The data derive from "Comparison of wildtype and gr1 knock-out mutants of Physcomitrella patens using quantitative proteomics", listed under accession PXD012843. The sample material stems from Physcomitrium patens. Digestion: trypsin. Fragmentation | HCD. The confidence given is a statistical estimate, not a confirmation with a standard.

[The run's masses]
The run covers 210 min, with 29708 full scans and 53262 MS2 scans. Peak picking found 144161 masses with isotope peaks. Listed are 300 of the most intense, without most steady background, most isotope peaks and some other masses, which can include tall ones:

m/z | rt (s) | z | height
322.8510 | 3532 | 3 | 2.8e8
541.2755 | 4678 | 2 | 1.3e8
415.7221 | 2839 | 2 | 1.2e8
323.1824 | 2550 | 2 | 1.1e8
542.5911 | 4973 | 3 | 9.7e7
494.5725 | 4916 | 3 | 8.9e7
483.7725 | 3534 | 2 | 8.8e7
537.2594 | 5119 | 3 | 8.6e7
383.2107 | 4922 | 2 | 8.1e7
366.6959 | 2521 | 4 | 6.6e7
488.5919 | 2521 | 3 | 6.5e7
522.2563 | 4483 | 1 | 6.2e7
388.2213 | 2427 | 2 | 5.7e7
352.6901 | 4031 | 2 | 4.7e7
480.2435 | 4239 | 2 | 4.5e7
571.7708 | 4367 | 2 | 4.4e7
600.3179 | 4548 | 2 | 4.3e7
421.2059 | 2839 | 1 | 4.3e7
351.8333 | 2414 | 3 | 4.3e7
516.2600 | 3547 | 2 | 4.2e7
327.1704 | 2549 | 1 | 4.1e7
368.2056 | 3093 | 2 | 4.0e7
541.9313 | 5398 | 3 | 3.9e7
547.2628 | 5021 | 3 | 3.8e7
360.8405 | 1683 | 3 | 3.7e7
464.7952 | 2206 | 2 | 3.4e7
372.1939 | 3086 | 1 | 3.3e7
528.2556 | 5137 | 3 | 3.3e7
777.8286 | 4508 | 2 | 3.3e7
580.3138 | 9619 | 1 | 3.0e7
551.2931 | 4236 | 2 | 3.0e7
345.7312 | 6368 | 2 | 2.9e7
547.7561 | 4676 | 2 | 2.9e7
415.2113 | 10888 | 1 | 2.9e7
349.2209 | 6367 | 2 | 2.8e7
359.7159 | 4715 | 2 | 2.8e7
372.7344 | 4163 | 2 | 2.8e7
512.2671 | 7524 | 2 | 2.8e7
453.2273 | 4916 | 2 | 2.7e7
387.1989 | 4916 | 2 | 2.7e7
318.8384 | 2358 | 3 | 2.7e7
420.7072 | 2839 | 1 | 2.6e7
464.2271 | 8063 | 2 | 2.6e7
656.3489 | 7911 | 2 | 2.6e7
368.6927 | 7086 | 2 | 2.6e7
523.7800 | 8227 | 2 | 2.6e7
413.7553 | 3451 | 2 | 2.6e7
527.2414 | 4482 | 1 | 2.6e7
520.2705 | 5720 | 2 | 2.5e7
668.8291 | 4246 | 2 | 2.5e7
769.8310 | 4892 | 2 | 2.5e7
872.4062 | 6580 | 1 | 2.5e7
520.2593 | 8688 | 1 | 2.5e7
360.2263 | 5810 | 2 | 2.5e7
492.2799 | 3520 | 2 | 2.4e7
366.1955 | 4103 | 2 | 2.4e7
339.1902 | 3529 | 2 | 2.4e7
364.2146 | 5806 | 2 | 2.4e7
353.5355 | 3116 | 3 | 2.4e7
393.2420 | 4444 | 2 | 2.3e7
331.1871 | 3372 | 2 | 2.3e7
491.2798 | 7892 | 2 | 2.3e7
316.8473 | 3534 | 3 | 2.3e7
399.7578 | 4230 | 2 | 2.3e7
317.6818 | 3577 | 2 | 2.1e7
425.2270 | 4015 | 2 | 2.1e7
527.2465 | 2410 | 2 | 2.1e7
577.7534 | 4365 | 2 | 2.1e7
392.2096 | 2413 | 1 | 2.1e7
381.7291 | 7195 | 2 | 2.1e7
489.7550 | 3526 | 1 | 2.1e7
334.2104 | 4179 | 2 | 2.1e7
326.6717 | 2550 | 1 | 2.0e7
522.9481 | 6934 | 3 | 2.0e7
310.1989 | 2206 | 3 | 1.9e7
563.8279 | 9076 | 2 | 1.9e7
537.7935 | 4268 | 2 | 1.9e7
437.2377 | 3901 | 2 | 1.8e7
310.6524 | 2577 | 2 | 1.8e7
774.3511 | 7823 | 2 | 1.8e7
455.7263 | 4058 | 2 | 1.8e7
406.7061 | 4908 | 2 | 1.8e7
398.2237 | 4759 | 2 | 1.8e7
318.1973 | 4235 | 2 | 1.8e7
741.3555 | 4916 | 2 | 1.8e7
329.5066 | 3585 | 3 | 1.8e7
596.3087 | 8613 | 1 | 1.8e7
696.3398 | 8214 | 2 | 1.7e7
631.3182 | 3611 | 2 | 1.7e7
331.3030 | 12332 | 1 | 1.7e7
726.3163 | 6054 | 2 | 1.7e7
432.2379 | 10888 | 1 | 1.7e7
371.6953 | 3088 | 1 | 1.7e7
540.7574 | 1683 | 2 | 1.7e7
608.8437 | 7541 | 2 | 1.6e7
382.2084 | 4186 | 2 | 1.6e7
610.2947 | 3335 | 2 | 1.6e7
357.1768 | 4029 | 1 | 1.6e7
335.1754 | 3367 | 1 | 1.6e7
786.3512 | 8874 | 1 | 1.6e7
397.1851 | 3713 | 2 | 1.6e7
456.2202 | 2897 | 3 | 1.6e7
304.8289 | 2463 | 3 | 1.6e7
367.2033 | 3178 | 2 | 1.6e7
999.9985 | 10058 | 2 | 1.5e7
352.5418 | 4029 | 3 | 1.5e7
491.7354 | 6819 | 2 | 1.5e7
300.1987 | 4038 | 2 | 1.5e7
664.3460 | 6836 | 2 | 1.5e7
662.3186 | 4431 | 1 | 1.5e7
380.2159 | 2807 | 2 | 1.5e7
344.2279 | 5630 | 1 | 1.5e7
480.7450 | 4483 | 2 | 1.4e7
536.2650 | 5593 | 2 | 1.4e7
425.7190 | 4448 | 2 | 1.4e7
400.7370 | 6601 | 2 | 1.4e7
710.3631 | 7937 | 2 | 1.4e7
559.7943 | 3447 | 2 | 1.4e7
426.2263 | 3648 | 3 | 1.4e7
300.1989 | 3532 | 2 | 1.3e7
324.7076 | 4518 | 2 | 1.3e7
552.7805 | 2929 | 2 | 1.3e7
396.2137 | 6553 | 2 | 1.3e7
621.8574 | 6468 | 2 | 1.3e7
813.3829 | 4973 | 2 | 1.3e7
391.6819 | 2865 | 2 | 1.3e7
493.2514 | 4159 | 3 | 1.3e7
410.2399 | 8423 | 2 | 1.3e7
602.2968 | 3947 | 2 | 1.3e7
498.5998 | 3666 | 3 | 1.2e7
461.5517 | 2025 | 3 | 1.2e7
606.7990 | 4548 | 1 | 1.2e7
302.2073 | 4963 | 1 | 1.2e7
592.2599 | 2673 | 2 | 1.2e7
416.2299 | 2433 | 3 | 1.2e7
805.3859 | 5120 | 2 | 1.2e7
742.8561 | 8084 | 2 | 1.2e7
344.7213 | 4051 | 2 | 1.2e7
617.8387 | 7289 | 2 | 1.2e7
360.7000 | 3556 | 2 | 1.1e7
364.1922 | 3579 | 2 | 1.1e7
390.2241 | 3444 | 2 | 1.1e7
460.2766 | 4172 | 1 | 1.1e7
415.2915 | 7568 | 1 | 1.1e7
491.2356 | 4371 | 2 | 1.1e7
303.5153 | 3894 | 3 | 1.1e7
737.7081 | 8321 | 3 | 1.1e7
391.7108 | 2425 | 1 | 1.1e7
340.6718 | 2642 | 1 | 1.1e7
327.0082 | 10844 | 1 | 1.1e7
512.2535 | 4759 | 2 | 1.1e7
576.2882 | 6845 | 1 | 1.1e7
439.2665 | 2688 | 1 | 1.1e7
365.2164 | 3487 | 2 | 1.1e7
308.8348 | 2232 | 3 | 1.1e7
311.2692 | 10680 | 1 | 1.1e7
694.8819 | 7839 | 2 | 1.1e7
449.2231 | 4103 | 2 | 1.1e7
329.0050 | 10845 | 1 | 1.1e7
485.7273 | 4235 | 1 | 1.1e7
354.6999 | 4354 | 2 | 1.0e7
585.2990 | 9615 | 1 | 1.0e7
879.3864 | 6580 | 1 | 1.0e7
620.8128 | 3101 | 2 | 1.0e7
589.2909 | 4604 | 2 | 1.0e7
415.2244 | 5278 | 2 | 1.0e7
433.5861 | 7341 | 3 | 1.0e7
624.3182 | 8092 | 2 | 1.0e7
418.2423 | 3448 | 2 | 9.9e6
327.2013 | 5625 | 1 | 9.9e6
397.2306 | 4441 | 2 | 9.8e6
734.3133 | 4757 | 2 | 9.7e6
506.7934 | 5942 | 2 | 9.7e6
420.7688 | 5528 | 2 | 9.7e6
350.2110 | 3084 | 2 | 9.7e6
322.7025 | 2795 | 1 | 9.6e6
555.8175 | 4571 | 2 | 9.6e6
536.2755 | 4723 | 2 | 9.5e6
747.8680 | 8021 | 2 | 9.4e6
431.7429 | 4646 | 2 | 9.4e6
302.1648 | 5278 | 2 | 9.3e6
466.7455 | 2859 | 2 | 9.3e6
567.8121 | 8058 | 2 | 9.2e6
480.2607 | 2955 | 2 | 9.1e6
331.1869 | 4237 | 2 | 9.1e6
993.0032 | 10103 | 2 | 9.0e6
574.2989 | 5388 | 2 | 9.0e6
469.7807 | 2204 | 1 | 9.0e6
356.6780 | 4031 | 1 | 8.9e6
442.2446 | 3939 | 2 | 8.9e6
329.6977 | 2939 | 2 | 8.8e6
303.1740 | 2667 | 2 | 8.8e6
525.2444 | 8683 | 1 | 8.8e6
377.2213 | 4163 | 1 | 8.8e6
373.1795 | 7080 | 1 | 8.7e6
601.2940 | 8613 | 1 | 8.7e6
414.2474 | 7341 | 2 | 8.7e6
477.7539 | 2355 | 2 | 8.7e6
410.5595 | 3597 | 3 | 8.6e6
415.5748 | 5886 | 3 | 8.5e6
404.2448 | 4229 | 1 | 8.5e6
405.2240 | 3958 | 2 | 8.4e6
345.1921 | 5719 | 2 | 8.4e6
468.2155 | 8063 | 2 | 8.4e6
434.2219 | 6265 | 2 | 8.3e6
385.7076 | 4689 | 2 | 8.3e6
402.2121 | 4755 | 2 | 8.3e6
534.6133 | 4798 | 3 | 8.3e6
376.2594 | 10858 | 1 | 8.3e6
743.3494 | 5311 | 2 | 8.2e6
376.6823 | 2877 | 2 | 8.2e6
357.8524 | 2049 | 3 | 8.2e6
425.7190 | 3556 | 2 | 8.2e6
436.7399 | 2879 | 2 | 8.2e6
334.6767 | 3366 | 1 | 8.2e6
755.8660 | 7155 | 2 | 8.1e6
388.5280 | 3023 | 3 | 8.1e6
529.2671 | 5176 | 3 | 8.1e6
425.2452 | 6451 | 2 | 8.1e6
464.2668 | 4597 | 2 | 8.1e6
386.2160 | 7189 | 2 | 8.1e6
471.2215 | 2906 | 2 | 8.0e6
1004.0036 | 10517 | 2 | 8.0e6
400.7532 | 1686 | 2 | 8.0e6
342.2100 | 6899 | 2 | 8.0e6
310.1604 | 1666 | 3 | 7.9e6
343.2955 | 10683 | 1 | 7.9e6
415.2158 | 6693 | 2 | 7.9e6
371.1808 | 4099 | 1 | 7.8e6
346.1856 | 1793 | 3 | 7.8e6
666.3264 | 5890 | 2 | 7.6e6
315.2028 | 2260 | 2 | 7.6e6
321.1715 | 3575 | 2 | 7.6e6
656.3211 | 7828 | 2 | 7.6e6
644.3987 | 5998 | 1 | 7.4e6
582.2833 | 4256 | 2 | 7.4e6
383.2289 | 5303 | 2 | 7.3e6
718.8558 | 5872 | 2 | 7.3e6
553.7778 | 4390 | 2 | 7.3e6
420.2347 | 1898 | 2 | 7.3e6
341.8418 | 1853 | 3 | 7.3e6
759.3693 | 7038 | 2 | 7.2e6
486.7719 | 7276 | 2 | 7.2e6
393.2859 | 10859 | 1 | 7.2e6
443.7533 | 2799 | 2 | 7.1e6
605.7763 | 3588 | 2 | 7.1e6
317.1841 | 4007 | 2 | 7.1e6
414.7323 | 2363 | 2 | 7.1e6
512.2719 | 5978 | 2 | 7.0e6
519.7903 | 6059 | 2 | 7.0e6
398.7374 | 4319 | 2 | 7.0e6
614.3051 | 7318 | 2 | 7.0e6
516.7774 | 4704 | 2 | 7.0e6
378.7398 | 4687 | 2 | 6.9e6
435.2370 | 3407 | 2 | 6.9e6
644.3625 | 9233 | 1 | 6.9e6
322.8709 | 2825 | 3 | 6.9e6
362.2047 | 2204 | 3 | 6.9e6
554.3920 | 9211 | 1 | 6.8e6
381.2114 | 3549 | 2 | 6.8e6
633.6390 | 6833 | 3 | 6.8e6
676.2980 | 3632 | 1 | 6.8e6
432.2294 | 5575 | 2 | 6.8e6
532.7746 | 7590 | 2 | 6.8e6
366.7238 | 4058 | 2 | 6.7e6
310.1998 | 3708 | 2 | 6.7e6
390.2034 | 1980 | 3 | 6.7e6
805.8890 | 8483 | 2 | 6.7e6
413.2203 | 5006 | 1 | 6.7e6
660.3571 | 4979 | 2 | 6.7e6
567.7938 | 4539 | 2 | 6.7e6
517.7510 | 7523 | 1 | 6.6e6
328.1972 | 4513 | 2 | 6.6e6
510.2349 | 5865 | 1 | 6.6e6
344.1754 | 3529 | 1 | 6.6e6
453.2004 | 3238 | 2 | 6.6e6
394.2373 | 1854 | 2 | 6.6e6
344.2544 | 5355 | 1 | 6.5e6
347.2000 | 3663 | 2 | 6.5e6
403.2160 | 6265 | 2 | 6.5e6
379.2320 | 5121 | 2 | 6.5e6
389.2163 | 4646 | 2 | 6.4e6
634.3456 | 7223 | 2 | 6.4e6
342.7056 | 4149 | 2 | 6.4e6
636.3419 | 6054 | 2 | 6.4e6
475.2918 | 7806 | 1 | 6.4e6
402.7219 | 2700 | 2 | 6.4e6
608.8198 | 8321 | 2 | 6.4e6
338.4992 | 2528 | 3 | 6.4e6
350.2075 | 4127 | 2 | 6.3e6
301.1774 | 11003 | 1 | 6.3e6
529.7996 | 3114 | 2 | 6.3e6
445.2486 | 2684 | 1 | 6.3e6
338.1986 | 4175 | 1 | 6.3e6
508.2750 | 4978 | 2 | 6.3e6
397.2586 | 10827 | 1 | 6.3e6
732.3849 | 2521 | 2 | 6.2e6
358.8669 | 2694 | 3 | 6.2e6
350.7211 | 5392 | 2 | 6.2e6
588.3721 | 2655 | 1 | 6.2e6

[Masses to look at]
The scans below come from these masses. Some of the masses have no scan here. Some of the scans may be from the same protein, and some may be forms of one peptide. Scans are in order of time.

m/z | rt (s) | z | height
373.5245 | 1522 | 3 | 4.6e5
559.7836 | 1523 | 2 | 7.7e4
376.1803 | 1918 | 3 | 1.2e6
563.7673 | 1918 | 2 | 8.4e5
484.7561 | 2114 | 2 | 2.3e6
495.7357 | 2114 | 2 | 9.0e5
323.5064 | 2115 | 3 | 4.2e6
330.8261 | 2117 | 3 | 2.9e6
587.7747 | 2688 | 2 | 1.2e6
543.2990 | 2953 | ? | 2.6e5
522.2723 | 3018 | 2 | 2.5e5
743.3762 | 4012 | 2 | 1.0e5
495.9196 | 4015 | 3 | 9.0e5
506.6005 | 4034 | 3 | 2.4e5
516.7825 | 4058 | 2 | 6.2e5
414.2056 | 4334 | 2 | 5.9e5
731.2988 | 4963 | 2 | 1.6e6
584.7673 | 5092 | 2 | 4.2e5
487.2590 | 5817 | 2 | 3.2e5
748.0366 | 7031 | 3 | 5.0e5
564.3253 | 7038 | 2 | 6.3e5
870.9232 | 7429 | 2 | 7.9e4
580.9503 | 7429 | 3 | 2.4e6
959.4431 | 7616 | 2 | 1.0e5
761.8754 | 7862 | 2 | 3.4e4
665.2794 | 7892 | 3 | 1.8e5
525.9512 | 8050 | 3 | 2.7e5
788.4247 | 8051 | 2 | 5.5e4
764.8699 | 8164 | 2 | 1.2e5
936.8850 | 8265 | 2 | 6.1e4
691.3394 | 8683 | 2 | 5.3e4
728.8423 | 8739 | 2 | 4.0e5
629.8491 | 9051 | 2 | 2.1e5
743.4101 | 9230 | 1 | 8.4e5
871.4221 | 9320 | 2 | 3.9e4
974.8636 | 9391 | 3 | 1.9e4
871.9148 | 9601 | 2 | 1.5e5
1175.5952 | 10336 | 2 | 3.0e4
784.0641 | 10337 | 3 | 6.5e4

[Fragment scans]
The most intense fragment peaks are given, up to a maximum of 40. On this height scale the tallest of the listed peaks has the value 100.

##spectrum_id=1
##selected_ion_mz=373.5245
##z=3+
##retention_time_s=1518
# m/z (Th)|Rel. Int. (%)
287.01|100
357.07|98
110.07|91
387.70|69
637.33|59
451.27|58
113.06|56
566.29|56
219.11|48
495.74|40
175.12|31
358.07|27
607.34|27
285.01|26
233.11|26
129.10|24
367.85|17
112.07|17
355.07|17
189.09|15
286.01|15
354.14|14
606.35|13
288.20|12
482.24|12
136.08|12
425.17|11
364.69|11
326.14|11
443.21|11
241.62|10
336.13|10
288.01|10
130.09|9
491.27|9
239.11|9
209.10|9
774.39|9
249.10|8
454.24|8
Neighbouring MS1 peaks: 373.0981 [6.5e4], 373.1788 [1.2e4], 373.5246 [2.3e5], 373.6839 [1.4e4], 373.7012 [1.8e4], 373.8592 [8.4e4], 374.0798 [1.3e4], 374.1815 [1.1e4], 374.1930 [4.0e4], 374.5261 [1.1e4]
Top hit: KSEHADYLR (prob. 99%)
Protein: 5-methyltetrahydropteroyltriglutamate--homocysteine S-methyltransferase (LOC112274142, A9RT52)
Fragment assignments: 110.07 (imm H), 387.70 (y6++), 637.33 (y5), 451.27 (y3), 566.29 (y4), 495.74 (y8++), 175.12 (y1), 233.11 (b4-NH3++), 367.85 (precursor-NH3+++), 354.14 (internal SEH), 288.20 (y2), 482.24 (b4), 136.08 (imm Y), 326.14 (b6-NH3++), 443.21 (y7-H2O++), 241.62 (b4++), 336.13 (internal SEH-H2O), 209.10 (internal HA), 774.39 (y6), 454.24 (a4)

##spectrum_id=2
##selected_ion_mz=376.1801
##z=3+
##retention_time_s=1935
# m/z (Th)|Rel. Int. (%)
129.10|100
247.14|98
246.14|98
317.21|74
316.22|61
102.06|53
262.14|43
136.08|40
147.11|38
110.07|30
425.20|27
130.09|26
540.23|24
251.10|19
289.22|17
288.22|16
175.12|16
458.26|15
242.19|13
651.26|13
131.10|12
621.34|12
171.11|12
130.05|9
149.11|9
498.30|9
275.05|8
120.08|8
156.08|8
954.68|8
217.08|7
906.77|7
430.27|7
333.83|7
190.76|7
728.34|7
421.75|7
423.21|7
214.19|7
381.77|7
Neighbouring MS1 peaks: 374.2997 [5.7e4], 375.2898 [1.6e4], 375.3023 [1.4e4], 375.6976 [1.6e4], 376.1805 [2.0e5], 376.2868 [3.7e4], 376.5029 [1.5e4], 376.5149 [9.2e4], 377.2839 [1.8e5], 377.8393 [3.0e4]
Top hit: KISEEDYDK (prob. 99%)
Protein: 5-methyltetrahydropteroyltriglutamate--homocysteine S-methyltransferase (LOC112274142, A9RT52)
Fragment assignments: 129.10 (y1-H2O), 102.06 (imm E), 262.14 (y2), 136.08 (imm Y), 147.11 (y1), 425.20 (y3), 130.09 (y1-NH3), 540.23 (y4), 458.26 (b4), 242.19 (b2), 651.26 (y5-H2O), 430.27 (a4), 214.19 (a2)

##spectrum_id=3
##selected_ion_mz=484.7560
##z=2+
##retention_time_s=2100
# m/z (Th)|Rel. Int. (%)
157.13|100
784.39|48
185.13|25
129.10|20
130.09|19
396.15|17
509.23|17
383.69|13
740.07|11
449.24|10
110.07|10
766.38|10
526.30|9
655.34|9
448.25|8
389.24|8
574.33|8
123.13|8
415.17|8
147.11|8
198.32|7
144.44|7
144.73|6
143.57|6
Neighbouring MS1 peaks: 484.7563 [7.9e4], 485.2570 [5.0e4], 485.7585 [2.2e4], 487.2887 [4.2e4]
Top hit: AIEEHIEK (prob. 99%)
Protein: GDSL-like lipase (gdslll, Q4A3V3)
Fragment assignments: 157.13 (a2), 784.39 (y6), 185.13 (b2), 129.10 (y1-H2O), 130.09 (y1-NH3), 396.15 (internal EEH), 509.23 (internal IEEH), 383.69 (y6-H2O++), 449.24 (y7++), 110.07 (imm H), 766.38 (y6-H2O), 526.30 (y4), 655.34 (y5), 389.24 (y3), 147.11 (y1)

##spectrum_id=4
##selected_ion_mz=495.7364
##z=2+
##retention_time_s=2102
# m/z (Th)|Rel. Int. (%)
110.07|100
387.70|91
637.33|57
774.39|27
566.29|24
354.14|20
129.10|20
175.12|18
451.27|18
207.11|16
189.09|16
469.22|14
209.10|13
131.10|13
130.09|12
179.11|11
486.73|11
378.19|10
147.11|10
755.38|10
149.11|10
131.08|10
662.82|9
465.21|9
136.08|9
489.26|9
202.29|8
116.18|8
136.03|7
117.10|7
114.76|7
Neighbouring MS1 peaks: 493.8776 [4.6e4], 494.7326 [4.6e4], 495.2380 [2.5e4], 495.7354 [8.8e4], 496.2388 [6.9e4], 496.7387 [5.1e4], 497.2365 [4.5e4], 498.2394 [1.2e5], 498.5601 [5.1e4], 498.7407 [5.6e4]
Against scan 1, this peptide measures about 128.09 Da lighter. Recurring here: that scan's y1, y3, y4, y5, y6 and y6++. Moved by the same mass: scan 1's b4 to 354.14 (b3 here).
Top hit: SEHADYLR (prob. 99%)
Protein: 5-methyltetrahydropteroyltriglutamate--homocysteine S-methyltransferase (LOC112274142, A9RT52)
Fragment assignments: 110.07 (imm H), 387.70 (y6++), 637.33 (y5), 774.39 (y6), 566.29 (y4), 354.14 (b3), 175.12 (y1), 451.27 (y3), 189.09 (a2), 209.10 (internal HA), 486.73 (precursor-H2O++), 136.08 (imm Y)

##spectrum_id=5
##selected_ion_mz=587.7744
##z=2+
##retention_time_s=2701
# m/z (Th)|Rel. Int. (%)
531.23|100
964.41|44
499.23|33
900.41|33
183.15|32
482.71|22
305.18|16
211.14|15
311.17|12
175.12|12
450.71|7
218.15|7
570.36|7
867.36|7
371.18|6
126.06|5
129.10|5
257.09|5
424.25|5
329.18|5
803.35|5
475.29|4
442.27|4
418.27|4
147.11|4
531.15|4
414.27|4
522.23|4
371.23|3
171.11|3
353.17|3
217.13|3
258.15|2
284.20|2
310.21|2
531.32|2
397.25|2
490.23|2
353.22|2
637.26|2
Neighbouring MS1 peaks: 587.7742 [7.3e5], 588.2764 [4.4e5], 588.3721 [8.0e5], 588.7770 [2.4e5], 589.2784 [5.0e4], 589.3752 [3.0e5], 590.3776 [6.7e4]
Top hit: IPPTEEM[Oxidation]ADR (prob. 99%)
Protein: 5-methyltetrahydropteroyltriglutamate--homocysteine S-methyltransferase (LOC112274142, A9RT52)
Fragment assignments: 531.23 (y9++), 964.41 (y8), 499.23 (y9-CH4SO++), 900.41 (y8-CH4SO), 183.15 (a2), 482.71 (y8++), 211.14 (b2), 175.12 (y1), 450.71 (y8-CH4SO++), 867.36 (y7), 803.35 (y7-CH4SO), 522.23 (y9-H2O++), 637.26 (y5)

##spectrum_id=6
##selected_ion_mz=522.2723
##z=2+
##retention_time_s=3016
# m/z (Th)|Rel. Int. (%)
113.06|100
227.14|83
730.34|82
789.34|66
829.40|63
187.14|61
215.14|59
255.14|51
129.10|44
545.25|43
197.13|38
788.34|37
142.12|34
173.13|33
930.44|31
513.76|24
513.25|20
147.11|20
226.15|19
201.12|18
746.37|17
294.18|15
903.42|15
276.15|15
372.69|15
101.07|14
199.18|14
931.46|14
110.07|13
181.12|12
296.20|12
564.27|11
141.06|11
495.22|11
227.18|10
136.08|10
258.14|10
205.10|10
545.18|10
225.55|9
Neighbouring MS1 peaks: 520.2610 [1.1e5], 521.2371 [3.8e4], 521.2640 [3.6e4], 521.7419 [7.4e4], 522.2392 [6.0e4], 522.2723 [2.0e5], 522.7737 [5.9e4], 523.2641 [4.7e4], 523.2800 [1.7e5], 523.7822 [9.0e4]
Top hit: ITVGQGPDEK (prob. 99%)
Protein: Formate--tetrahydrofolate ligase (LOC112292359, A9TG75)
Fragment assignments: 730.34 (y7), 829.40 (y8), 187.14 (a2), 215.14 (b2), 129.10 (y1-H2O), 545.25 (y5), 197.13 (b2-H2O), 930.44 (y9), 513.76 (precursor-NH3++), 147.11 (y1), 276.15 (y2), 101.07 (imm Q), 296.20 (b3-H2O), 258.14 (y2-H2O)

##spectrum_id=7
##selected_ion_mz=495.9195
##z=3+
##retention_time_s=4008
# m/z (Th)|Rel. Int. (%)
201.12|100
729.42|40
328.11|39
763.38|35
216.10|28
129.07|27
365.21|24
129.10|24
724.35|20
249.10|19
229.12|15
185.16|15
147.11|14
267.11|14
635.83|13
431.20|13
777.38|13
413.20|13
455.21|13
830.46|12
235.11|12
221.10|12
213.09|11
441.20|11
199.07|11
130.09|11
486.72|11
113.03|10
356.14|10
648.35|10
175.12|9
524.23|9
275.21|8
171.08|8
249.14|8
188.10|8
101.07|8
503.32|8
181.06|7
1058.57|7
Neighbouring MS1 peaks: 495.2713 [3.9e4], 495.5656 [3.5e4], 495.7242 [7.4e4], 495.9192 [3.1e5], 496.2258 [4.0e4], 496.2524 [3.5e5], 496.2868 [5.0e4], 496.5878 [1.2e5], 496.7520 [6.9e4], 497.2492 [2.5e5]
Top hit: TNPDDLTPEEVKK (prob. 99%)
Protein: Formate--tetrahydrofolate ligase (LOC112292359, A9TG75)
Fragment assignments: 729.42 (y6), 328.11 (internal PDD), 216.10 (b2), 365.21 (y6++), 129.10 (y1-H2O), 147.11 (y1), 635.83 (y11++), 455.21 (internal PEEV), 830.46 (y7), 441.20 (internal PDDL), 199.07 (b2-NH3), 130.09 (y1-NH3), 356.14 (internal PEE), 275.21 (y2), 188.10 (a2), 503.32 (y4), 1058.57 (y9)

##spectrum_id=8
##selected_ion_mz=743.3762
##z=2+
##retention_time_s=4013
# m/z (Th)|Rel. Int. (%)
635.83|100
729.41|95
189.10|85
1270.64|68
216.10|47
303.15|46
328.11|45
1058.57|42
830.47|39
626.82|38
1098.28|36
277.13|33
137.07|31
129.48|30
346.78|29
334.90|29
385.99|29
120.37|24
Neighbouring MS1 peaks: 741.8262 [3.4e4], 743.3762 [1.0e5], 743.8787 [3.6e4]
Same neutral mass as scan 7, in a different charge state and at about the same time. The peaks in common include that scan's b2, y6, y9 and y11++.
Top hit: TNPDDLTPEEVKK (prob. 90%)
Protein: Formate--tetrahydrofolate ligase (LOC112292359, A9TG75)
Fragment assignments: 635.83 (y11++), 729.41 (y6), 1270.64 (y11), 216.10 (b2), 328.11 (internal PDD), 1058.57 (y9), 626.82 (y11-H2O++)

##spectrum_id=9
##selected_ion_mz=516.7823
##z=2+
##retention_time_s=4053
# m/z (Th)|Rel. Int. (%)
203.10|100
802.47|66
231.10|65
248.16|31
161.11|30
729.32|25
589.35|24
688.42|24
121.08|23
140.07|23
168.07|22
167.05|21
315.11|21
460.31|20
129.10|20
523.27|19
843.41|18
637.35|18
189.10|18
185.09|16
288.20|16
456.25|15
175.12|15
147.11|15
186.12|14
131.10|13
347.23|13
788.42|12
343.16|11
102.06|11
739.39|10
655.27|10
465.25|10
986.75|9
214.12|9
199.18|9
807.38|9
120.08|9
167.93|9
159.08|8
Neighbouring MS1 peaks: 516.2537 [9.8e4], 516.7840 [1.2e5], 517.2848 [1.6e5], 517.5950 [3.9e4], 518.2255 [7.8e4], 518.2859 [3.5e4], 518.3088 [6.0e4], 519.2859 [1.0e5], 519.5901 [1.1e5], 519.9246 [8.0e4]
Top hit: TENVELVTK (prob. 99%)
Protein: Formate--tetrahydrofolate ligase (LOC112292359, A9TG75)
Fragment assignments: 203.10 (a2), 802.47 (y7), 231.10 (b2), 248.16 (y2), 589.35 (y5), 688.42 (y6), 460.31 (y4), 129.10 (y1-H2O), 456.25 (internal NVEL), 147.11 (y1), 186.12 (internal NV-CO), 347.23 (y3), 343.16 (internal ENV), 102.06 (imm E), 214.12 (internal NV)

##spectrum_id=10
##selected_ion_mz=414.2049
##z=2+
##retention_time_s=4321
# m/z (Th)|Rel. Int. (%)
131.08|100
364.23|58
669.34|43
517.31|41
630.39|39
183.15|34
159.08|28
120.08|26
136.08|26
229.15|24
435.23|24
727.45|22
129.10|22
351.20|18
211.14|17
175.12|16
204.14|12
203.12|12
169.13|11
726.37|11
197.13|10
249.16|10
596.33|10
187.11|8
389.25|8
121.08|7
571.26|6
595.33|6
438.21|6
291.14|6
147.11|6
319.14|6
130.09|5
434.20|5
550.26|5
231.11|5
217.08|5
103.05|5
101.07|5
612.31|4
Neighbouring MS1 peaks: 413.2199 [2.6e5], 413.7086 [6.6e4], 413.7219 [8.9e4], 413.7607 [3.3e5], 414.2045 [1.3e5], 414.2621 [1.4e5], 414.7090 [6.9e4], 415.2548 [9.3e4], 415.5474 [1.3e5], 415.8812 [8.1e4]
Top hit: SAGGGFFGK (prob. 99%)
Protein: Uncharacterized protein (LOC112281944, A9RJU4)
Fragment assignments: 131.08 (a2), 669.34 (y7), 159.08 (b2), 120.08 (imm F), 129.10 (y1-H2O), 351.20 (y3), 204.14 (y2), 187.11 (y2-NH3), 147.11 (y1), 319.14 (internal GGGF), 130.09 (y1-NH3), 612.31 (y6)

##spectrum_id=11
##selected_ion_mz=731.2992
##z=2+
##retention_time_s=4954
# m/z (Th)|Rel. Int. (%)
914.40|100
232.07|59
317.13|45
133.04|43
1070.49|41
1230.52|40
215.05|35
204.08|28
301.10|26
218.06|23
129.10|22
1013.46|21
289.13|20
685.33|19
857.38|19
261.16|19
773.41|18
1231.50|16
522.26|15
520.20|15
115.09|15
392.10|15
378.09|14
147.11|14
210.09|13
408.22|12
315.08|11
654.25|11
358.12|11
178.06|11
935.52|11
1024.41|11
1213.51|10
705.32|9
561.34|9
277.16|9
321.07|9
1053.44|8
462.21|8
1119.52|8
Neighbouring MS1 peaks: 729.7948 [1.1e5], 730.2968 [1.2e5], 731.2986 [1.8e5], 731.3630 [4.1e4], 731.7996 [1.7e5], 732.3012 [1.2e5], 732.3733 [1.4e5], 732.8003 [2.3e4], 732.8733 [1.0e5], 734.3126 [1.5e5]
Top hit: AC[Carbamidomethyl]C[Carbamidomethyl]GVGGDYNFNK (prob. 99%)
Protein: GDSL-like lipase (gdslll, Q4A3V3)
Fragment assignments: 914.40 (y8), 232.07 (b2), 317.13 (internal C[Carbamidomethyl]GV), 133.04 (imm C(cam)), 1070.49 (y10), 1230.52 (y11), 204.08 (a2), 218.06 (internal C[Carbamidomethyl]G), 129.10 (y1-H2O), 1013.46 (y9), 685.33 (y5), 857.38 (y7), 261.16 (y2), 522.26 (y4), 392.10 (b3), 378.09 (internal C[Carbamidomethyl]C[Carbamidomethyl]G), 147.11 (y1), 408.22 (y3), 321.07 (internal C[Carbamidomethyl]C[Carbamidomethyl])

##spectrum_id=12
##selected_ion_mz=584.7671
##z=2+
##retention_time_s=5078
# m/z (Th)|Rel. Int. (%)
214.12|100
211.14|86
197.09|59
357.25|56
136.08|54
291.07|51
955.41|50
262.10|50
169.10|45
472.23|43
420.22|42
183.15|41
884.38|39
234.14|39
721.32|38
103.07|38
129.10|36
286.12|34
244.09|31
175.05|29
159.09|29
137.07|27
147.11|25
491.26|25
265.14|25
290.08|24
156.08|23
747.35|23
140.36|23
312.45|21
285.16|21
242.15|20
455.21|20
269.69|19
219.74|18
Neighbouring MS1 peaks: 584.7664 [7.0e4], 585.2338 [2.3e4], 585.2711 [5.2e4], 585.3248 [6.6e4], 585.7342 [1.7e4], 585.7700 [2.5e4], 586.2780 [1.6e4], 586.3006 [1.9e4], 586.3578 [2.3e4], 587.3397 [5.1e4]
Top hit: VNAYDDAWSK (prob. 75%); alternatively VNAYDEGWSK (prob. 20%)
Protein: a variant or close relative of DUF1118 domain-containing protein (LOC112276765, A0A2K1IF16), if the peptide is right
Fragment assignments, taking the likeliest candidate: 214.12 (b2), 197.09 (b2-NH3), 136.08 (imm Y), 955.41 (y8), 420.22 (y3), 884.38 (y7), 234.14 (y2), 721.32 (y6), 129.10 (y1-H2O), 159.09 (imm W), 147.11 (y1), 491.26 (y4), 285.16 (b3)

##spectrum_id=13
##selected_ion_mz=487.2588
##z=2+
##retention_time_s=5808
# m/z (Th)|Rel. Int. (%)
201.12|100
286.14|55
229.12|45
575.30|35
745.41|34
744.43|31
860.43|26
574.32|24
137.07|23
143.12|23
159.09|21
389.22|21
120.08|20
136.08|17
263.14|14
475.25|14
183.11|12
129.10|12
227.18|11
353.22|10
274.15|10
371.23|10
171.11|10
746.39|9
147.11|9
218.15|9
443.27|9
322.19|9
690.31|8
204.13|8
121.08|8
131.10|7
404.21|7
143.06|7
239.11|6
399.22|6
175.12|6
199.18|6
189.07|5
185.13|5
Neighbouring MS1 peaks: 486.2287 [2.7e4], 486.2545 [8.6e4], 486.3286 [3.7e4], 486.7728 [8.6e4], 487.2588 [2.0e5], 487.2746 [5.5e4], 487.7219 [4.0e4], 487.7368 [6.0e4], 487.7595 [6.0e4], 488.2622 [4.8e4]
Top hit: IDGIWGQGK (prob. 99%)
Protein: Uncharacterized protein (LOC112281944, A9RJU4)
Fragment assignments: 201.12 (a2), 286.14 (b3), 229.12 (b2), 575.30 (y5), 745.41 (y7), 860.43 (y8), 143.12 (internal GI-CO), 159.09 (imm W), 389.22 (y4), 129.10 (y1-H2O), 371.23 (a4), 171.11 (internal GI), 147.11 (y1), 204.13 (y2), 399.22 (b4)
Another precursor seems to contribute: DLGIVAGEAK, 2+, precursor 486.77. Ions: 218.15 (y2), 404.21 (y4), 475.25 (y5), 574.32 (y6), 744.43 (y8)

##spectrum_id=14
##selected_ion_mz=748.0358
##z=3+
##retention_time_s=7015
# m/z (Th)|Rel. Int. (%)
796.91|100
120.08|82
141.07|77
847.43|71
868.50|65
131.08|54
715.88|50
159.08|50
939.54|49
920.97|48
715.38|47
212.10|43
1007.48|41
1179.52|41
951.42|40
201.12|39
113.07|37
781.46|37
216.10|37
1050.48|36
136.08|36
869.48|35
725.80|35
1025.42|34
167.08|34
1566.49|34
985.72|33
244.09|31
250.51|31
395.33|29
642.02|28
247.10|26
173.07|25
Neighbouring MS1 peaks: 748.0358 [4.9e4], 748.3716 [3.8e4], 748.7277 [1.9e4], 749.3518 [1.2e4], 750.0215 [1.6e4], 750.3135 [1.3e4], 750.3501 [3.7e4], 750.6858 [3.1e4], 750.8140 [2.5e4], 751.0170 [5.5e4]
Top hit: GTAGDFTYGTNFAASGGPARPVK (prob. 90%)
Protein: GDSL-like lipase (gdslll, Q4A3V3)
Fragment assignments: 796.91 (y16++), 120.08 (imm F), 141.07 (b2-H2O), 847.43 (y17++), 868.50 (y9), 131.08 (a2), 715.88 (y15++ isotope), 159.08 (b2), 939.54 (y10), 920.97 (y18++), 715.38 (y15++), 212.10 (b3-H2O), 781.46 (y8), 216.10 (internal TN), 136.08 (imm Y), 244.09 (internal AGD)

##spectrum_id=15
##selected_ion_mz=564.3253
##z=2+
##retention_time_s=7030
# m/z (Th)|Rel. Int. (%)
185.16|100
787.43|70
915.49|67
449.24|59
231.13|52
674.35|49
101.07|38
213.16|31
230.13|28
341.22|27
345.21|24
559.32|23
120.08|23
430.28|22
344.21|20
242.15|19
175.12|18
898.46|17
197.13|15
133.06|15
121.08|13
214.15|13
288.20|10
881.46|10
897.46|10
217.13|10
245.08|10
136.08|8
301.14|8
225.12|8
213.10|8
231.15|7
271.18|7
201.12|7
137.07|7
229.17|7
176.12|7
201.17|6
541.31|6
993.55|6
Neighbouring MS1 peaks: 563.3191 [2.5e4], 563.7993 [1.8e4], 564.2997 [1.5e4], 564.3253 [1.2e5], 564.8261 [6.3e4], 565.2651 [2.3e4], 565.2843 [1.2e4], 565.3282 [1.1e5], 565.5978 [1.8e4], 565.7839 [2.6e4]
Top hit: VIQIDEAALR (prob. 99%)
Protein: 5-methyltetrahydropteroyltriglutamate--homocysteine S-methyltransferase (LOC112274142, A9RT52)
Fragment assignments: 185.16 (a2), 787.43 (y7), 915.49 (y8), 449.24 (y8-H2O++), 674.35 (y6), 101.07 (imm Q), 213.16 (b2), 341.22 (b3), 559.32 (y5), 430.28 (y4), 242.15 (internal IQ), 175.12 (y1), 898.46 (y8-NH3), 214.15 (internal IQ-CO), 288.20 (y2), 245.08 (internal DE), 271.18 (y2-NH3), 541.31 (y5-H2O)

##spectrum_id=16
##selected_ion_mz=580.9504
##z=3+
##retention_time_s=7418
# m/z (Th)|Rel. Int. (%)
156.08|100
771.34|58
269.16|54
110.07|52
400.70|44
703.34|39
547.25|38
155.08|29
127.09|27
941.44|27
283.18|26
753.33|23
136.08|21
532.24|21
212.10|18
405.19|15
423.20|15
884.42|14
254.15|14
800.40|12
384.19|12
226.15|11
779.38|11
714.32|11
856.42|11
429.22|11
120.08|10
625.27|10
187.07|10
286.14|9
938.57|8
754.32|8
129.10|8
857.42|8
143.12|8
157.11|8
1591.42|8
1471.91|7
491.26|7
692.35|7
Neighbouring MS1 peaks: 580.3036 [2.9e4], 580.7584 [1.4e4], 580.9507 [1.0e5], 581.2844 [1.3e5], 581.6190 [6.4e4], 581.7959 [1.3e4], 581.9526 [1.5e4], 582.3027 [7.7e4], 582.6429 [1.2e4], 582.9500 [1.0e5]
Top hit: EGVHYGAGIGPGVYDIH (prob. 99%)
Protein: 5-methyltetrahydropteroyltriglutamate--homocysteine S-methyltransferase (LOC112274142, A9RT52)
Fragment assignments: 156.08 (y1), 771.34 (b8), 269.16 (y2), 110.07 (imm H), 400.70 (y7++), 703.34 (y6), 547.25 (y4), 155.08 (internal GP), 127.09 (internal GP-CO), 941.44 (b10), 753.33 (b8-H2O), 136.08 (imm Y), 532.24 (internal PGVYD), 212.10 (b4++), 405.19 (b4-H2O), 423.20 (b4), 884.42 (b9), 254.15 (internal PGV), 800.40 (y7), 384.19 (y3), 714.32 (b7), 429.22 (y8++), 625.27 (b6-H2O), 187.07 (b2), 286.14 (b3), 857.42 (y8)

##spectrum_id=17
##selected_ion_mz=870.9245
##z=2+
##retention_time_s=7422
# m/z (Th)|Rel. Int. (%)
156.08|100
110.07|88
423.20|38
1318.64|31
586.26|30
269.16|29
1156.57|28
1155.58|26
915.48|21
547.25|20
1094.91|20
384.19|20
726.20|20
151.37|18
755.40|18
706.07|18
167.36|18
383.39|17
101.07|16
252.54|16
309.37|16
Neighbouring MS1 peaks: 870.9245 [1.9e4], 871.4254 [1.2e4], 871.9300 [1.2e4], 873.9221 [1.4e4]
The same neutral mass as scan 16, at another charge and at about the same time. The peaks in common include scan 16's b4, y1, y2, y3 and y4.
Top hit: EGVHYGAGIGPGVYDIH (prob. 90%)
Protein: 5-methyltetrahydropteroyltriglutamate--homocysteine S-methyltransferase (LOC112274142, A9RT52)
Fragment assignments: 156.08 (y1), 110.07 (imm H), 423.20 (b4), 1318.64 (y13), 586.26 (b5), 269.16 (y2), 1155.58 (y12), 547.25 (y4), 384.19 (y3)

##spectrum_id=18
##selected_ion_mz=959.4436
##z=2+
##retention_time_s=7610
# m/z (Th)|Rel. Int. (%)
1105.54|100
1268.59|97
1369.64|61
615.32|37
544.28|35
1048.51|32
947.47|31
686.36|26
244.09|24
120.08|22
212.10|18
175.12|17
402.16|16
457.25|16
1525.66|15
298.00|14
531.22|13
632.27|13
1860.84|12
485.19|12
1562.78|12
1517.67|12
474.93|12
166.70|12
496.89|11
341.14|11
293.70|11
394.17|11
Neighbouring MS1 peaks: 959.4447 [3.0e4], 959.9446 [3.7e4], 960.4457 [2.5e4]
Against scan 14, this peptide measures about 324.21 Da lighter. Shifted by that mass: scan 14's y8 to 457.25 (y5 here), y9 to 544.28 (y6 here), y10 to 615.32 (y7 here).
Top hit: GTAGDFTYGTNFAASGGPAR (prob. 99%)
Protein: GDSL-like lipase (gdslll, Q4A3V3)
Fragment assignments: 1105.54 (y12), 1268.59 (y13), 1369.64 (y14), 615.32 (y7), 544.28 (y6), 1048.51 (y11), 947.47 (y10), 686.36 (y8), 244.09 (internal AGD), 120.08 (imm F), 212.10 (b3-H2O), 175.12 (y1), 402.16 (b5), 457.25 (y5), 531.22 (b6-H2O), 632.27 (b7-H2O), 1860.84 (y19)

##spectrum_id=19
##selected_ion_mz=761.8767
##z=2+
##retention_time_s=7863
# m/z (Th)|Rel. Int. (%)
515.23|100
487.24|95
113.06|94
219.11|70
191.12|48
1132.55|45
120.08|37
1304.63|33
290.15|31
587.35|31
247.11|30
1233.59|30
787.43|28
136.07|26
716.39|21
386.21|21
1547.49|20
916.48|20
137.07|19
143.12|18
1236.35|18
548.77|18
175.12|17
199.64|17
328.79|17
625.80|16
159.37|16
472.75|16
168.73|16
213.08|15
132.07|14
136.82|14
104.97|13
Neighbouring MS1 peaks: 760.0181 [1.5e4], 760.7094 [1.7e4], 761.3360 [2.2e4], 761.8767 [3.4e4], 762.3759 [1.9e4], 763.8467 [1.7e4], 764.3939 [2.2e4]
Top hit: AFATDTEAELEAVR (prob. 99%)
Protein: Formate--tetrahydrofolate ligase (LOC112292359, A9TG75)
Fragment assignments: 219.11 (b2), 191.12 (a2), 1132.55 (y10), 120.08 (imm F), 1304.63 (y12), 290.15 (b3), 587.35 (y5), 1233.59 (y11), 787.43 (y7), 716.39 (y6), 916.48 (y8), 175.12 (y1)

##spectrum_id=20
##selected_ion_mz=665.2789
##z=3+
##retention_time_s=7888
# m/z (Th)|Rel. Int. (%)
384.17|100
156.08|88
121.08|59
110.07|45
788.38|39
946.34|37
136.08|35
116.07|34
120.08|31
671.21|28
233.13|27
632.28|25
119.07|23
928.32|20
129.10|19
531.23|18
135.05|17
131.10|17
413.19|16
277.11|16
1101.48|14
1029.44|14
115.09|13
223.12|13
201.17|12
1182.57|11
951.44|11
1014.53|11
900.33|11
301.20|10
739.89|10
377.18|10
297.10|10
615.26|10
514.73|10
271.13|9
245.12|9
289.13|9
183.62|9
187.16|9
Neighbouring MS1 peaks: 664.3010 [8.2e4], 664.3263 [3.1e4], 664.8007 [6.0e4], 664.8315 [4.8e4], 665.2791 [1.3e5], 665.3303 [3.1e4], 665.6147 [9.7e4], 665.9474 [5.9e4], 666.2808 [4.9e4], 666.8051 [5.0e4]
Top hit: FQHC[Carbamidomethyl]EEDPYGVTFPMH (prob. 99%)
Protein: GDSL-like lipase (gdslll, Q4A3V3)
Fragment assignments: 384.17 (y3), 156.08 (y1), 110.07 (imm H), 788.38 (y7), 946.34 (b7), 136.08 (imm Y), 120.08 (imm F), 632.28 (y5), 928.32 (b7-H2O), 531.23 (y4), 413.19 (b3), 951.44 (y8)

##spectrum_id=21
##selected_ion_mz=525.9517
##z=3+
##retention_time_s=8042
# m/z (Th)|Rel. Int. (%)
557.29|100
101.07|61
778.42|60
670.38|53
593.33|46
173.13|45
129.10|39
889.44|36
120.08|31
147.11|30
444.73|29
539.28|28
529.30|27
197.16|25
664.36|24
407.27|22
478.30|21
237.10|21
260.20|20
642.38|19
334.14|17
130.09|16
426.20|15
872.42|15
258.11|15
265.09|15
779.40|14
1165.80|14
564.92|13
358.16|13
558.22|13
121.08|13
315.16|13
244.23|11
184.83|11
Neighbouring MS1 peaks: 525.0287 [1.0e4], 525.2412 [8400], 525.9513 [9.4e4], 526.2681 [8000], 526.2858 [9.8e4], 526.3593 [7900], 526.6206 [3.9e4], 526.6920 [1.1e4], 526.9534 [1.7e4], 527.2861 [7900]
Top hit: KADELLQNADAFIK (prob. 99%)
Protein: Uncharacterized protein (LOC112281944, A9RJU4)
Fragment assignments: 557.29 (b5), 101.07 (imm Q), 778.42 (y7), 670.38 (b6), 593.33 (y5), 129.10 (y1-H2O), 889.44 (y8-NH3), 120.08 (imm F), 147.11 (y1), 444.73 (y8-H2O++), 539.28 (b5-H2O), 529.30 (a5), 664.36 (y6), 407.27 (y3), 478.30 (y4), 260.20 (y2), 642.38 (a6), 130.09 (y1-NH3), 426.20 (b4-H2O), 258.11 (internal ADA), 358.16 (internal DEL), 315.16 (b3)

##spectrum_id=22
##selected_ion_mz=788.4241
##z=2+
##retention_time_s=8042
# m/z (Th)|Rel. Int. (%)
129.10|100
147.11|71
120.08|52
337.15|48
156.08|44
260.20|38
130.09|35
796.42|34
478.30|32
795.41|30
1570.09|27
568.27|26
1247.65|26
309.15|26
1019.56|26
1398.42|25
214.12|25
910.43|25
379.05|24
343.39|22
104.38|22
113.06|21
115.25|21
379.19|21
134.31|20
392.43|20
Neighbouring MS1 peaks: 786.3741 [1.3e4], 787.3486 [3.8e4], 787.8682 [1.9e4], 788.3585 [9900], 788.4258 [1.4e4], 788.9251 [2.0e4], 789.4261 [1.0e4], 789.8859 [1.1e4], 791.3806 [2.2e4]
Same neutral mass as scan 21, in a different charge state and at about the same time. Shared peaks include that scan's y1, y2 and y4.
Top hit: KADELLQNADAFIK (prob. 90%)
Protein: Uncharacterized protein (LOC112281944, A9RJU4)
Fragment assignments: 129.10 (y1-H2O), 147.11 (y1), 120.08 (imm F), 260.20 (y2), 130.09 (y1-NH3), 478.30 (y4), 1019.56 (y9)

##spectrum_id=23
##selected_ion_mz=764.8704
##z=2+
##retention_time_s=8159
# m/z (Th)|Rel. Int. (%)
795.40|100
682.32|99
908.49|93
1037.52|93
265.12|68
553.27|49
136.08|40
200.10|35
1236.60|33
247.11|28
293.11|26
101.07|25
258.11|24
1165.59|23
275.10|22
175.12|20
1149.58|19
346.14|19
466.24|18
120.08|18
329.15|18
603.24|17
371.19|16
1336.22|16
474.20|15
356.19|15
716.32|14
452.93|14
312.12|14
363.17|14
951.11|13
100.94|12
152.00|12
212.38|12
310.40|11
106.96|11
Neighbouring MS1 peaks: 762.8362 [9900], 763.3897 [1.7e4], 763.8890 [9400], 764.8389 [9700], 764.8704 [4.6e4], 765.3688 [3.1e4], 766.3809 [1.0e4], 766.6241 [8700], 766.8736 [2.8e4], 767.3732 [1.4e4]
Top hit: EYAQELIESGSFR (prob. 99%)
Protein: 1-deoxy-D-xylulose-5-phosphate reductoisomerase (LOC112285992, A0A7I4EFQ0)
Fragment assignments: 795.40 (y7), 682.32 (y6), 908.49 (y8), 1037.52 (y9), 265.12 (a2), 553.27 (y5), 136.08 (imm Y), 200.10 (internal AQ), 293.11 (b2), 101.07 (imm Q), 258.11 (internal QE), 1165.59 (y10), 275.10 (b2-H2O), 175.12 (y1), 346.14 (b3-H2O), 466.24 (y4), 120.08 (imm F), 329.15 (internal AQE), 603.24 (b5-H2O), 371.19 (internal QEL), 474.20 (b4-H2O), 716.32 (b6-H2O), 363.17 (internal YAQ)

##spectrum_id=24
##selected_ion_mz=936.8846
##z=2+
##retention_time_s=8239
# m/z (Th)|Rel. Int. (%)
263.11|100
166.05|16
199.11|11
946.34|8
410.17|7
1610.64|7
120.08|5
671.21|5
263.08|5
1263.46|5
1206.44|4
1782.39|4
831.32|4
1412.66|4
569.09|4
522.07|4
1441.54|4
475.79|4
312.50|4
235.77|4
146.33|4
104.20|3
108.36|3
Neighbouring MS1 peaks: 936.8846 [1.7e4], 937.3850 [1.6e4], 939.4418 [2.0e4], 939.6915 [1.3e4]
Against scan 20, this peptide measures about 121.06 Da lighter. Recurring here: scan 20's b7. Moved by the same mass: that scan's y3 to 263.11 (y2 here), y4 to 410.17 (y3 here).
Top hit: FQHC[Carbamidomethyl]EEDPYGVTFPM[Oxidation] (prob. 99%)
Protein: GDSL-like lipase (gdslll, Q4A3V3)
Fragment assignments: 263.11 (y2), 166.05 (y1), 199.11 (y2-CH4SO), 946.34 (b7), 410.17 (y3), 1610.64 (b13), 120.08 (imm F), 1263.46 (b10), 1206.44 (b9), 831.32 (b6)

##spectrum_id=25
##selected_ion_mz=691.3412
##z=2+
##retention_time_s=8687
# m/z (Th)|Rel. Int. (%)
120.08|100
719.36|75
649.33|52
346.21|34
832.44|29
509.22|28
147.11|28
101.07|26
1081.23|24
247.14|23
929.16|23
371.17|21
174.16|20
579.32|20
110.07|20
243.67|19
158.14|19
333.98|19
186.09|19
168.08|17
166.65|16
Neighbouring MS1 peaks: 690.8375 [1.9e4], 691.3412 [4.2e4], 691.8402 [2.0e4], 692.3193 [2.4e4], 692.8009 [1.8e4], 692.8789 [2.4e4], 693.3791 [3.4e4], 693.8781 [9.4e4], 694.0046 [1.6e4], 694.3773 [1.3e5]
Top hit: QGFTDLPIC[Carbamidomethyl]MAK at M+1 (prob. 90%)
Protein: Formate--tetrahydrofolate ligase (LOC112292359, A9TG75)
Fragment assignments: 120.08 (imm F), 719.36 (y6), 832.44 (y7), 509.22 (y4), 147.11 (y1), 101.07 (a1), 186.09 (b2), 168.08 (b2-H2O)

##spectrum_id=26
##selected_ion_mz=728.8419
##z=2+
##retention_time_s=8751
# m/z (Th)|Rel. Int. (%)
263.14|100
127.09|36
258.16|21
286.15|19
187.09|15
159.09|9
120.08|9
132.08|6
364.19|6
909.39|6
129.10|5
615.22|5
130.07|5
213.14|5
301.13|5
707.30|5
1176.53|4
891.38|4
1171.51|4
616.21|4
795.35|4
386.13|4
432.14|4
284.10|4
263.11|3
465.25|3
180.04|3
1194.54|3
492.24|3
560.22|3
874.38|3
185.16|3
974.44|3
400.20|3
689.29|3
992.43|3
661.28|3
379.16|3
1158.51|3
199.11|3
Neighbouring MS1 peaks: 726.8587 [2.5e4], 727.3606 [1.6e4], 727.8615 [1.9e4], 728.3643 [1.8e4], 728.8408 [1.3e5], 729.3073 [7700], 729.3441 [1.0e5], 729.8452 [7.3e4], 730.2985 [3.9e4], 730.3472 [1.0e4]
Top hit: VWNSDDKFTTPF (prob. 80%)
Protein: GDSL-like lipase (gdslll, Q4A3V3), if the peptide is right
Fragment assignments: 263.14 (y2), 258.16 (a2), 286.15 (b2), 159.09 (imm W), 120.08 (imm F), 364.19 (y3), 301.13 (internal WN), 1176.53 (b10-H2O), 1171.51 (y10), 432.14 (internal NSDD), 1194.54 (b10), 974.44 (b8-H2O), 400.20 (b3), 199.11 (internal TP)

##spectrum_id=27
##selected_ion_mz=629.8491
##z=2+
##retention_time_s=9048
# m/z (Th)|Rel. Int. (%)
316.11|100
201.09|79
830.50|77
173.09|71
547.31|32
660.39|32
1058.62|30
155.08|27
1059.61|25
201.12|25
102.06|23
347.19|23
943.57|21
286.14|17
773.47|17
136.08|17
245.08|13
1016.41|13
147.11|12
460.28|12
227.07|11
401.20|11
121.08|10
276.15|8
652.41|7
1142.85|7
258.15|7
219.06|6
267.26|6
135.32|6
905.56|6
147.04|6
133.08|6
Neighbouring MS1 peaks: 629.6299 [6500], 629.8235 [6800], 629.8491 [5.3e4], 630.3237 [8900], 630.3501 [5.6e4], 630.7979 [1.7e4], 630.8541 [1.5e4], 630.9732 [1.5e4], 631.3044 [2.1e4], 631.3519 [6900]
Top hit: AEDLGLLSLAEK (prob. 99%)
Protein: DUF1118 domain-containing protein (LOC112276765, A0A2K1IF16)
Fragment assignments: 316.11 (b3), 201.09 (b2), 830.50 (y8), 173.09 (a2), 547.31 (y5), 660.39 (y6), 1058.62 (y10), 201.12 (internal LS), 102.06 (imm E), 347.19 (y3), 943.57 (y9), 286.14 (internal DLG), 773.47 (y7), 245.08 (internal ED), 147.11 (y1), 460.28 (y4), 227.07 (internal ED-H2O), 401.20 (internal SLAE), 276.15 (y2), 258.15 (y2-H2O)

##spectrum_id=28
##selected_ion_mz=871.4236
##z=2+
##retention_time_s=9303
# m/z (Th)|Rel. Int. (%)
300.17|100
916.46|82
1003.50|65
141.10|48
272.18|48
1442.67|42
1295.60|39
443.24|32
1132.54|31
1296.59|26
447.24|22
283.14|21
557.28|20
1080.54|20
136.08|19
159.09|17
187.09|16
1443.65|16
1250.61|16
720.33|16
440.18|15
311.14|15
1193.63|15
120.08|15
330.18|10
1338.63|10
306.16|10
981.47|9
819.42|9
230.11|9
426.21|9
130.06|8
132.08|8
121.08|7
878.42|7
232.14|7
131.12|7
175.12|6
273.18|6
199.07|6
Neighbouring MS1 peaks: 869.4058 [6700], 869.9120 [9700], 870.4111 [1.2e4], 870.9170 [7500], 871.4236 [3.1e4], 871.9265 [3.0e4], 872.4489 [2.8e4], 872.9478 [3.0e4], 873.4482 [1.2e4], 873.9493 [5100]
Top hit: LWFYESPVYNPNGR (prob. 98%)
Protein: GDSL-like lipase (gdslll, Q4A3V3)
Fragment assignments: 300.17 (b2), 916.46 (y8), 1003.50 (y9), 272.18 (a2), 1442.67 (y12), 1295.60 (y11), 443.24 (y4), 1132.54 (y10), 447.24 (b3), 283.14 (internal FY-CO), 557.28 (y5), 136.08 (imm Y), 159.09 (imm W), 720.33 (y6), 440.18 (internal FYE), 311.14 (internal FY), 120.08 (imm F), 426.21 (y4-NH3), 232.14 (y2), 175.12 (y1)

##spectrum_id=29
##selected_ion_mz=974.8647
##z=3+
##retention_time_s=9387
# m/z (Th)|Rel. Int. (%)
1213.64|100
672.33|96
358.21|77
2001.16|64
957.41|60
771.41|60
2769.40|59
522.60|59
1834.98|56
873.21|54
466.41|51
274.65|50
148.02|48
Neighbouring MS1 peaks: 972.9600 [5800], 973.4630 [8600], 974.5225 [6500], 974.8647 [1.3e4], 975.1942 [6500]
Top hit: NGPKPISLIGSTGSIGTQTLDIVAENPNK at M+1 (prob. 55%); alternatively N[Deamidated]GPKPISLIGSTGSIGTQTLDIVAENPNK (prob. 5%)
Protein: 1-deoxy-D-xylulose-5-phosphate reductoisomerase (LOC112285992, A0A7I4EFQ0), if the peptide is right
Fragment assignments, taking the likeliest candidate: 1213.64 (y11), 672.33 (y6), 358.21 (y3), 771.41 (y7)

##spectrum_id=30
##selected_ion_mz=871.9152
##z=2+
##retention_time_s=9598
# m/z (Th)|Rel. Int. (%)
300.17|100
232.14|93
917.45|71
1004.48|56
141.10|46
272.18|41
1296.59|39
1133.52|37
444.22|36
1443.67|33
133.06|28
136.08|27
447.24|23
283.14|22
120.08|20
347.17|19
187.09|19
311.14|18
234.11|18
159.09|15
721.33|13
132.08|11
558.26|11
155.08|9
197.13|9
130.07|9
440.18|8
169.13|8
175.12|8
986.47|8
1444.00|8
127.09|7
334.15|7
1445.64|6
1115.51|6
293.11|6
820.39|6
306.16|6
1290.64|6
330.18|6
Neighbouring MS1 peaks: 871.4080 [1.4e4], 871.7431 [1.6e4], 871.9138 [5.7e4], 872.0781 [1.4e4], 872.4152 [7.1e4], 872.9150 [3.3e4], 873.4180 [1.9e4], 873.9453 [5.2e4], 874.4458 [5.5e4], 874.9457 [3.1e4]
Against scan 28, the neutral mass is about 0.98 Da heavier. The peaks in common include that scan's b2, b3, y1 and y2. Shifted by that mass: that scan's y4 to 444.22, y5 to 558.26, y6 to 721.33, y8 to 917.45, y9 to 1004.48.
Top hit: LWFYESPVYNPN[Deamidated]GR (prob. 98%)
Protein: GDSL-like lipase (gdslll, Q4A3V3)
Fragment assignments: 300.17 (b2), 232.14 (y2), 917.45 (y8), 1004.48 (y9), 272.18 (a2), 1296.59 (y11), 1133.52 (y10), 444.22 (y4), 136.08 (imm Y), 447.24 (b3), 283.14 (internal FY-CO), 120.08 (imm F), 347.17 (y3), 311.14 (internal FY), 159.09 (imm W), 721.33 (y6), 558.26 (y5), 197.13 (internal PV), 440.18 (internal FYE), 169.13 (internal PV-CO), 175.12 (y1), 986.47 (y9-H2O), 334.15 (internal WF), 1115.51 (y10-H2O), 293.11 (internal YE), 820.39 (y7), 306.16 (internal WF-CO)

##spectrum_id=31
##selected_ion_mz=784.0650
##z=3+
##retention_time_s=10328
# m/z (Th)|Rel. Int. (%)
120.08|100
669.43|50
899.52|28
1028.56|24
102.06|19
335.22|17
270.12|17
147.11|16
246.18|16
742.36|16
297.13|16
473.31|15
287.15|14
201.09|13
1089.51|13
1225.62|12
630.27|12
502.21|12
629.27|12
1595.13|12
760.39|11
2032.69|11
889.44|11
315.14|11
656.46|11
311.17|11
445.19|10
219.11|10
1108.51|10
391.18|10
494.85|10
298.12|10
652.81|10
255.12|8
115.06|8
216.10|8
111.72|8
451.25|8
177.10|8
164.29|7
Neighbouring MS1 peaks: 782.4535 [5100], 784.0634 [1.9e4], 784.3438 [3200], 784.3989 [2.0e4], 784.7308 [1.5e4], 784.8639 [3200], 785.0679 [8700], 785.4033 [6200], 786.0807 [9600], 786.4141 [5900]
Top hit: QWFGAGIFAENTETEPVNIVK (prob. 90%)
Protein: DUF1118 domain-containing protein (LOC112276765, A0A2K1IF16)
Fragment assignments: 120.08 (imm F), 669.43 (y6), 899.52 (y8), 1028.56 (y9), 102.06 (imm E), 335.22 (y6++), 147.11 (y1), 246.18 (y2), 742.36 (b7-H2O), 297.13 (b2-H2O), 473.31 (y4), 287.15 (a2), 201.09 (internal AE), 1089.51 (b10-H2O), 630.27 (b6-NH3), 502.21 (b4-NH3), 629.27 (b6-H2O), 760.39 (b7), 889.44 (b8-H2O), 315.14 (b2), 311.17 (internal PVN), 445.19 (b3-NH3), 219.11 (internal FA), 391.18 (internal WFG), 298.12 (b2-NH3), 216.10 (internal NT)

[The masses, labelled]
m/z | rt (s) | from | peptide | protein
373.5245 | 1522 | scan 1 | KSEHADYLR | 5-methyltetrahydropteroyltriglutamate--homocysteine S-methyltransferase (A9RT52)
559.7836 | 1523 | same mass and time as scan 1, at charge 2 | KSEHADYLR | 5-methyltetrahydropteroyltriglutamate--homocysteine S-methyltransferase (A9RT52)
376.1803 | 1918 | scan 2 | KISEEDYDK | 5-methyltetrahydropteroyltriglutamate--homocysteine S-methyltransferase (A9RT52)
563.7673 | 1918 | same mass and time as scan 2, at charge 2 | KISEEDYDK | 5-methyltetrahydropteroyltriglutamate--homocysteine S-methyltransferase (A9RT52)
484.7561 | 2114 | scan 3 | AIEEHIEK | gdslll
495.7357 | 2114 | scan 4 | SEHADYLR | 5-methyltetrahydropteroyltriglutamate--homocysteine S-methyltransferase (A9RT52)
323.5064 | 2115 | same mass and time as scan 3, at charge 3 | AIEEHIEK | gdslll
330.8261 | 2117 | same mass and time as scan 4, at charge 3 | SEHADYLR | 5-methyltetrahydropteroyltriglutamate--homocysteine S-methyltransferase (A9RT52)
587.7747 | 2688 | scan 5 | IPPTEEM[Oxidation]ADR | 5-methyltetrahydropteroyltriglutamate--homocysteine S-methyltransferase (A9RT52)
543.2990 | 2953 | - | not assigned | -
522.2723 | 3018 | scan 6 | ITVGQGPDEK | Formate--tetrahydrofolate ligase (A9TG75)
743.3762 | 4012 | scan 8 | TNPDDLTPEEVKK | Formate--tetrahydrofolate ligase (A9TG75)
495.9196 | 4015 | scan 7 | TNPDDLTPEEVKK | Formate--tetrahydrofolate ligase (A9TG75)
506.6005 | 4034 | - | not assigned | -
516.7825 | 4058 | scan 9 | TENVELVTK | Formate--tetrahydrofolate ligase (A9TG75)
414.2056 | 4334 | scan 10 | SAGGGFFGK | Uncharacterized protein (A9RJU4)
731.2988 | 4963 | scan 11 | AC[Carbamidomethyl]C[Carbamidomethyl]GVGGDYNFNK | gdslll
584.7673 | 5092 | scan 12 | VNAYDDAWSK (uncertain) | a variant or close relative of DUF1118 domain-containing protein (A0A2K1IF16), if the peptide is right
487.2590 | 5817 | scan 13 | IDGIWGQGK | Uncharacterized protein (A9RJU4)
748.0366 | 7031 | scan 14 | GTAGDFTYGTNFAASGGPARPVK | gdslll
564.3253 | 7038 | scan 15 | VIQIDEAALR | 5-methyltetrahydropteroyltriglutamate--homocysteine S-methyltransferase (A9RT52)
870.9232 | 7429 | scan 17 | EGVHYGAGIGPGVYDIH | 5-methyltetrahydropteroyltriglutamate--homocysteine S-methyltransferase (A9RT52)
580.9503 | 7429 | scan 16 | EGVHYGAGIGPGVYDIH | 5-methyltetrahydropteroyltriglutamate--homocysteine S-methyltransferase (A9RT52)
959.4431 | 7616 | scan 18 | GTAGDFTYGTNFAASGGPAR | gdslll
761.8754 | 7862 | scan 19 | AFATDTEAELEAVR | Formate--tetrahydrofolate ligase (A9TG75)
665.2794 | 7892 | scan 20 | FQHC[Carbamidomethyl]EEDPYGVTFPMH | gdslll
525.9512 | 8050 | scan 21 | KADELLQNADAFIK | Uncharacterized protein (A9RJU4)
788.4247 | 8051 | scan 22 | KADELLQNADAFIK | Uncharacterized protein (A9RJU4)
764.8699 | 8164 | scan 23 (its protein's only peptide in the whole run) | EYAQELIESGSFR | 1-deoxy-D-xylulose-5-phosphate reductoisomerase (A0A7I4EFQ0) (rests on one peptide)
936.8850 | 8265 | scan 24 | FQHC[Carbamidomethyl]EEDPYGVTFPM[Oxidation] | gdslll
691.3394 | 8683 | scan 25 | QGFTDLPIC[Carbamidomethyl]MAK at M+1 | Formate--tetrahydrofolate ligase (A9TG75)
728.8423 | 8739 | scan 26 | VWNSDDKFTTPF (uncertain) | gdslll, if the peptide is right
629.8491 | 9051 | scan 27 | AEDLGLLSLAEK | DUF1118 domain-containing protein (A0A2K1IF16)
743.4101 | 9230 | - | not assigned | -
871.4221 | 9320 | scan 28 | LWFYESPVYNPNGR | gdslll
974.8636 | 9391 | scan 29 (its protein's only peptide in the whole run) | NGPKPISLIGSTGSIGTQTLDIVAENPNK at M+1 (uncertain) | 1-deoxy-D-xylulose-5-phosphate reductoisomerase (A0A7I4EFQ0), if the peptide is right (rests on one peptide)
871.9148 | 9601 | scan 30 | LWFYESPVYNPN[Deamidated]GR | gdslll
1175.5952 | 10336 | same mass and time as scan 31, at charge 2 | QWFGAGIFAENTETEPVNIVK | DUF1118 domain-containing protein (A0A2K1IF16)
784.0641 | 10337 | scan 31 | QWFGAGIFAENTETEPVNIVK | DUF1118 domain-containing protein (A0A2K1IF16)

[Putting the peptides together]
- Scans 1, 2, 4, 5, 15, 16 and 17: 6 peptides of 5-methyltetrahydropteroyltriglutamate--homocysteine S-methyltransferase (LOC112274142, A9RT52). These scans cover residues 456-464, 600-609, 616-624, 684-700 and 704-713 of its 762 residues.
- Scans 3, 11, 14, 18, 20, 24, 28 and 30: 7 peptides of GDSL-like lipase (gdslll, Q4A3V3). These scans cover residues 55-70, 100-122, 150-163, 212-219 and 330-342 of its 415 residues. Scan 26 may belong here too.
- Scans 6, 7, 8, 9, 19 and 25: 5 peptides of Formate--tetrahydrofolate ligase (LOC112292359, A9TG75). These scans cover residues 203-215, 242-251, 423-431, 456-469 and 553-564 of its 633 residues.
- Scans 10, 13, 21 and 22: 3 peptides of Uncharacterized protein (LOC112281944, A9RJU4). These scans cover residues 100-113, 176-184 and 245-253 of its 279 residues.
- Scans 27 and 31: 2 peptides of DUF1118 domain-containing protein (LOC112276765, A0A2K1IF16). These scans cover residues 65-85 and 124-135 of its 200 residues. Scan 12 may belong here too.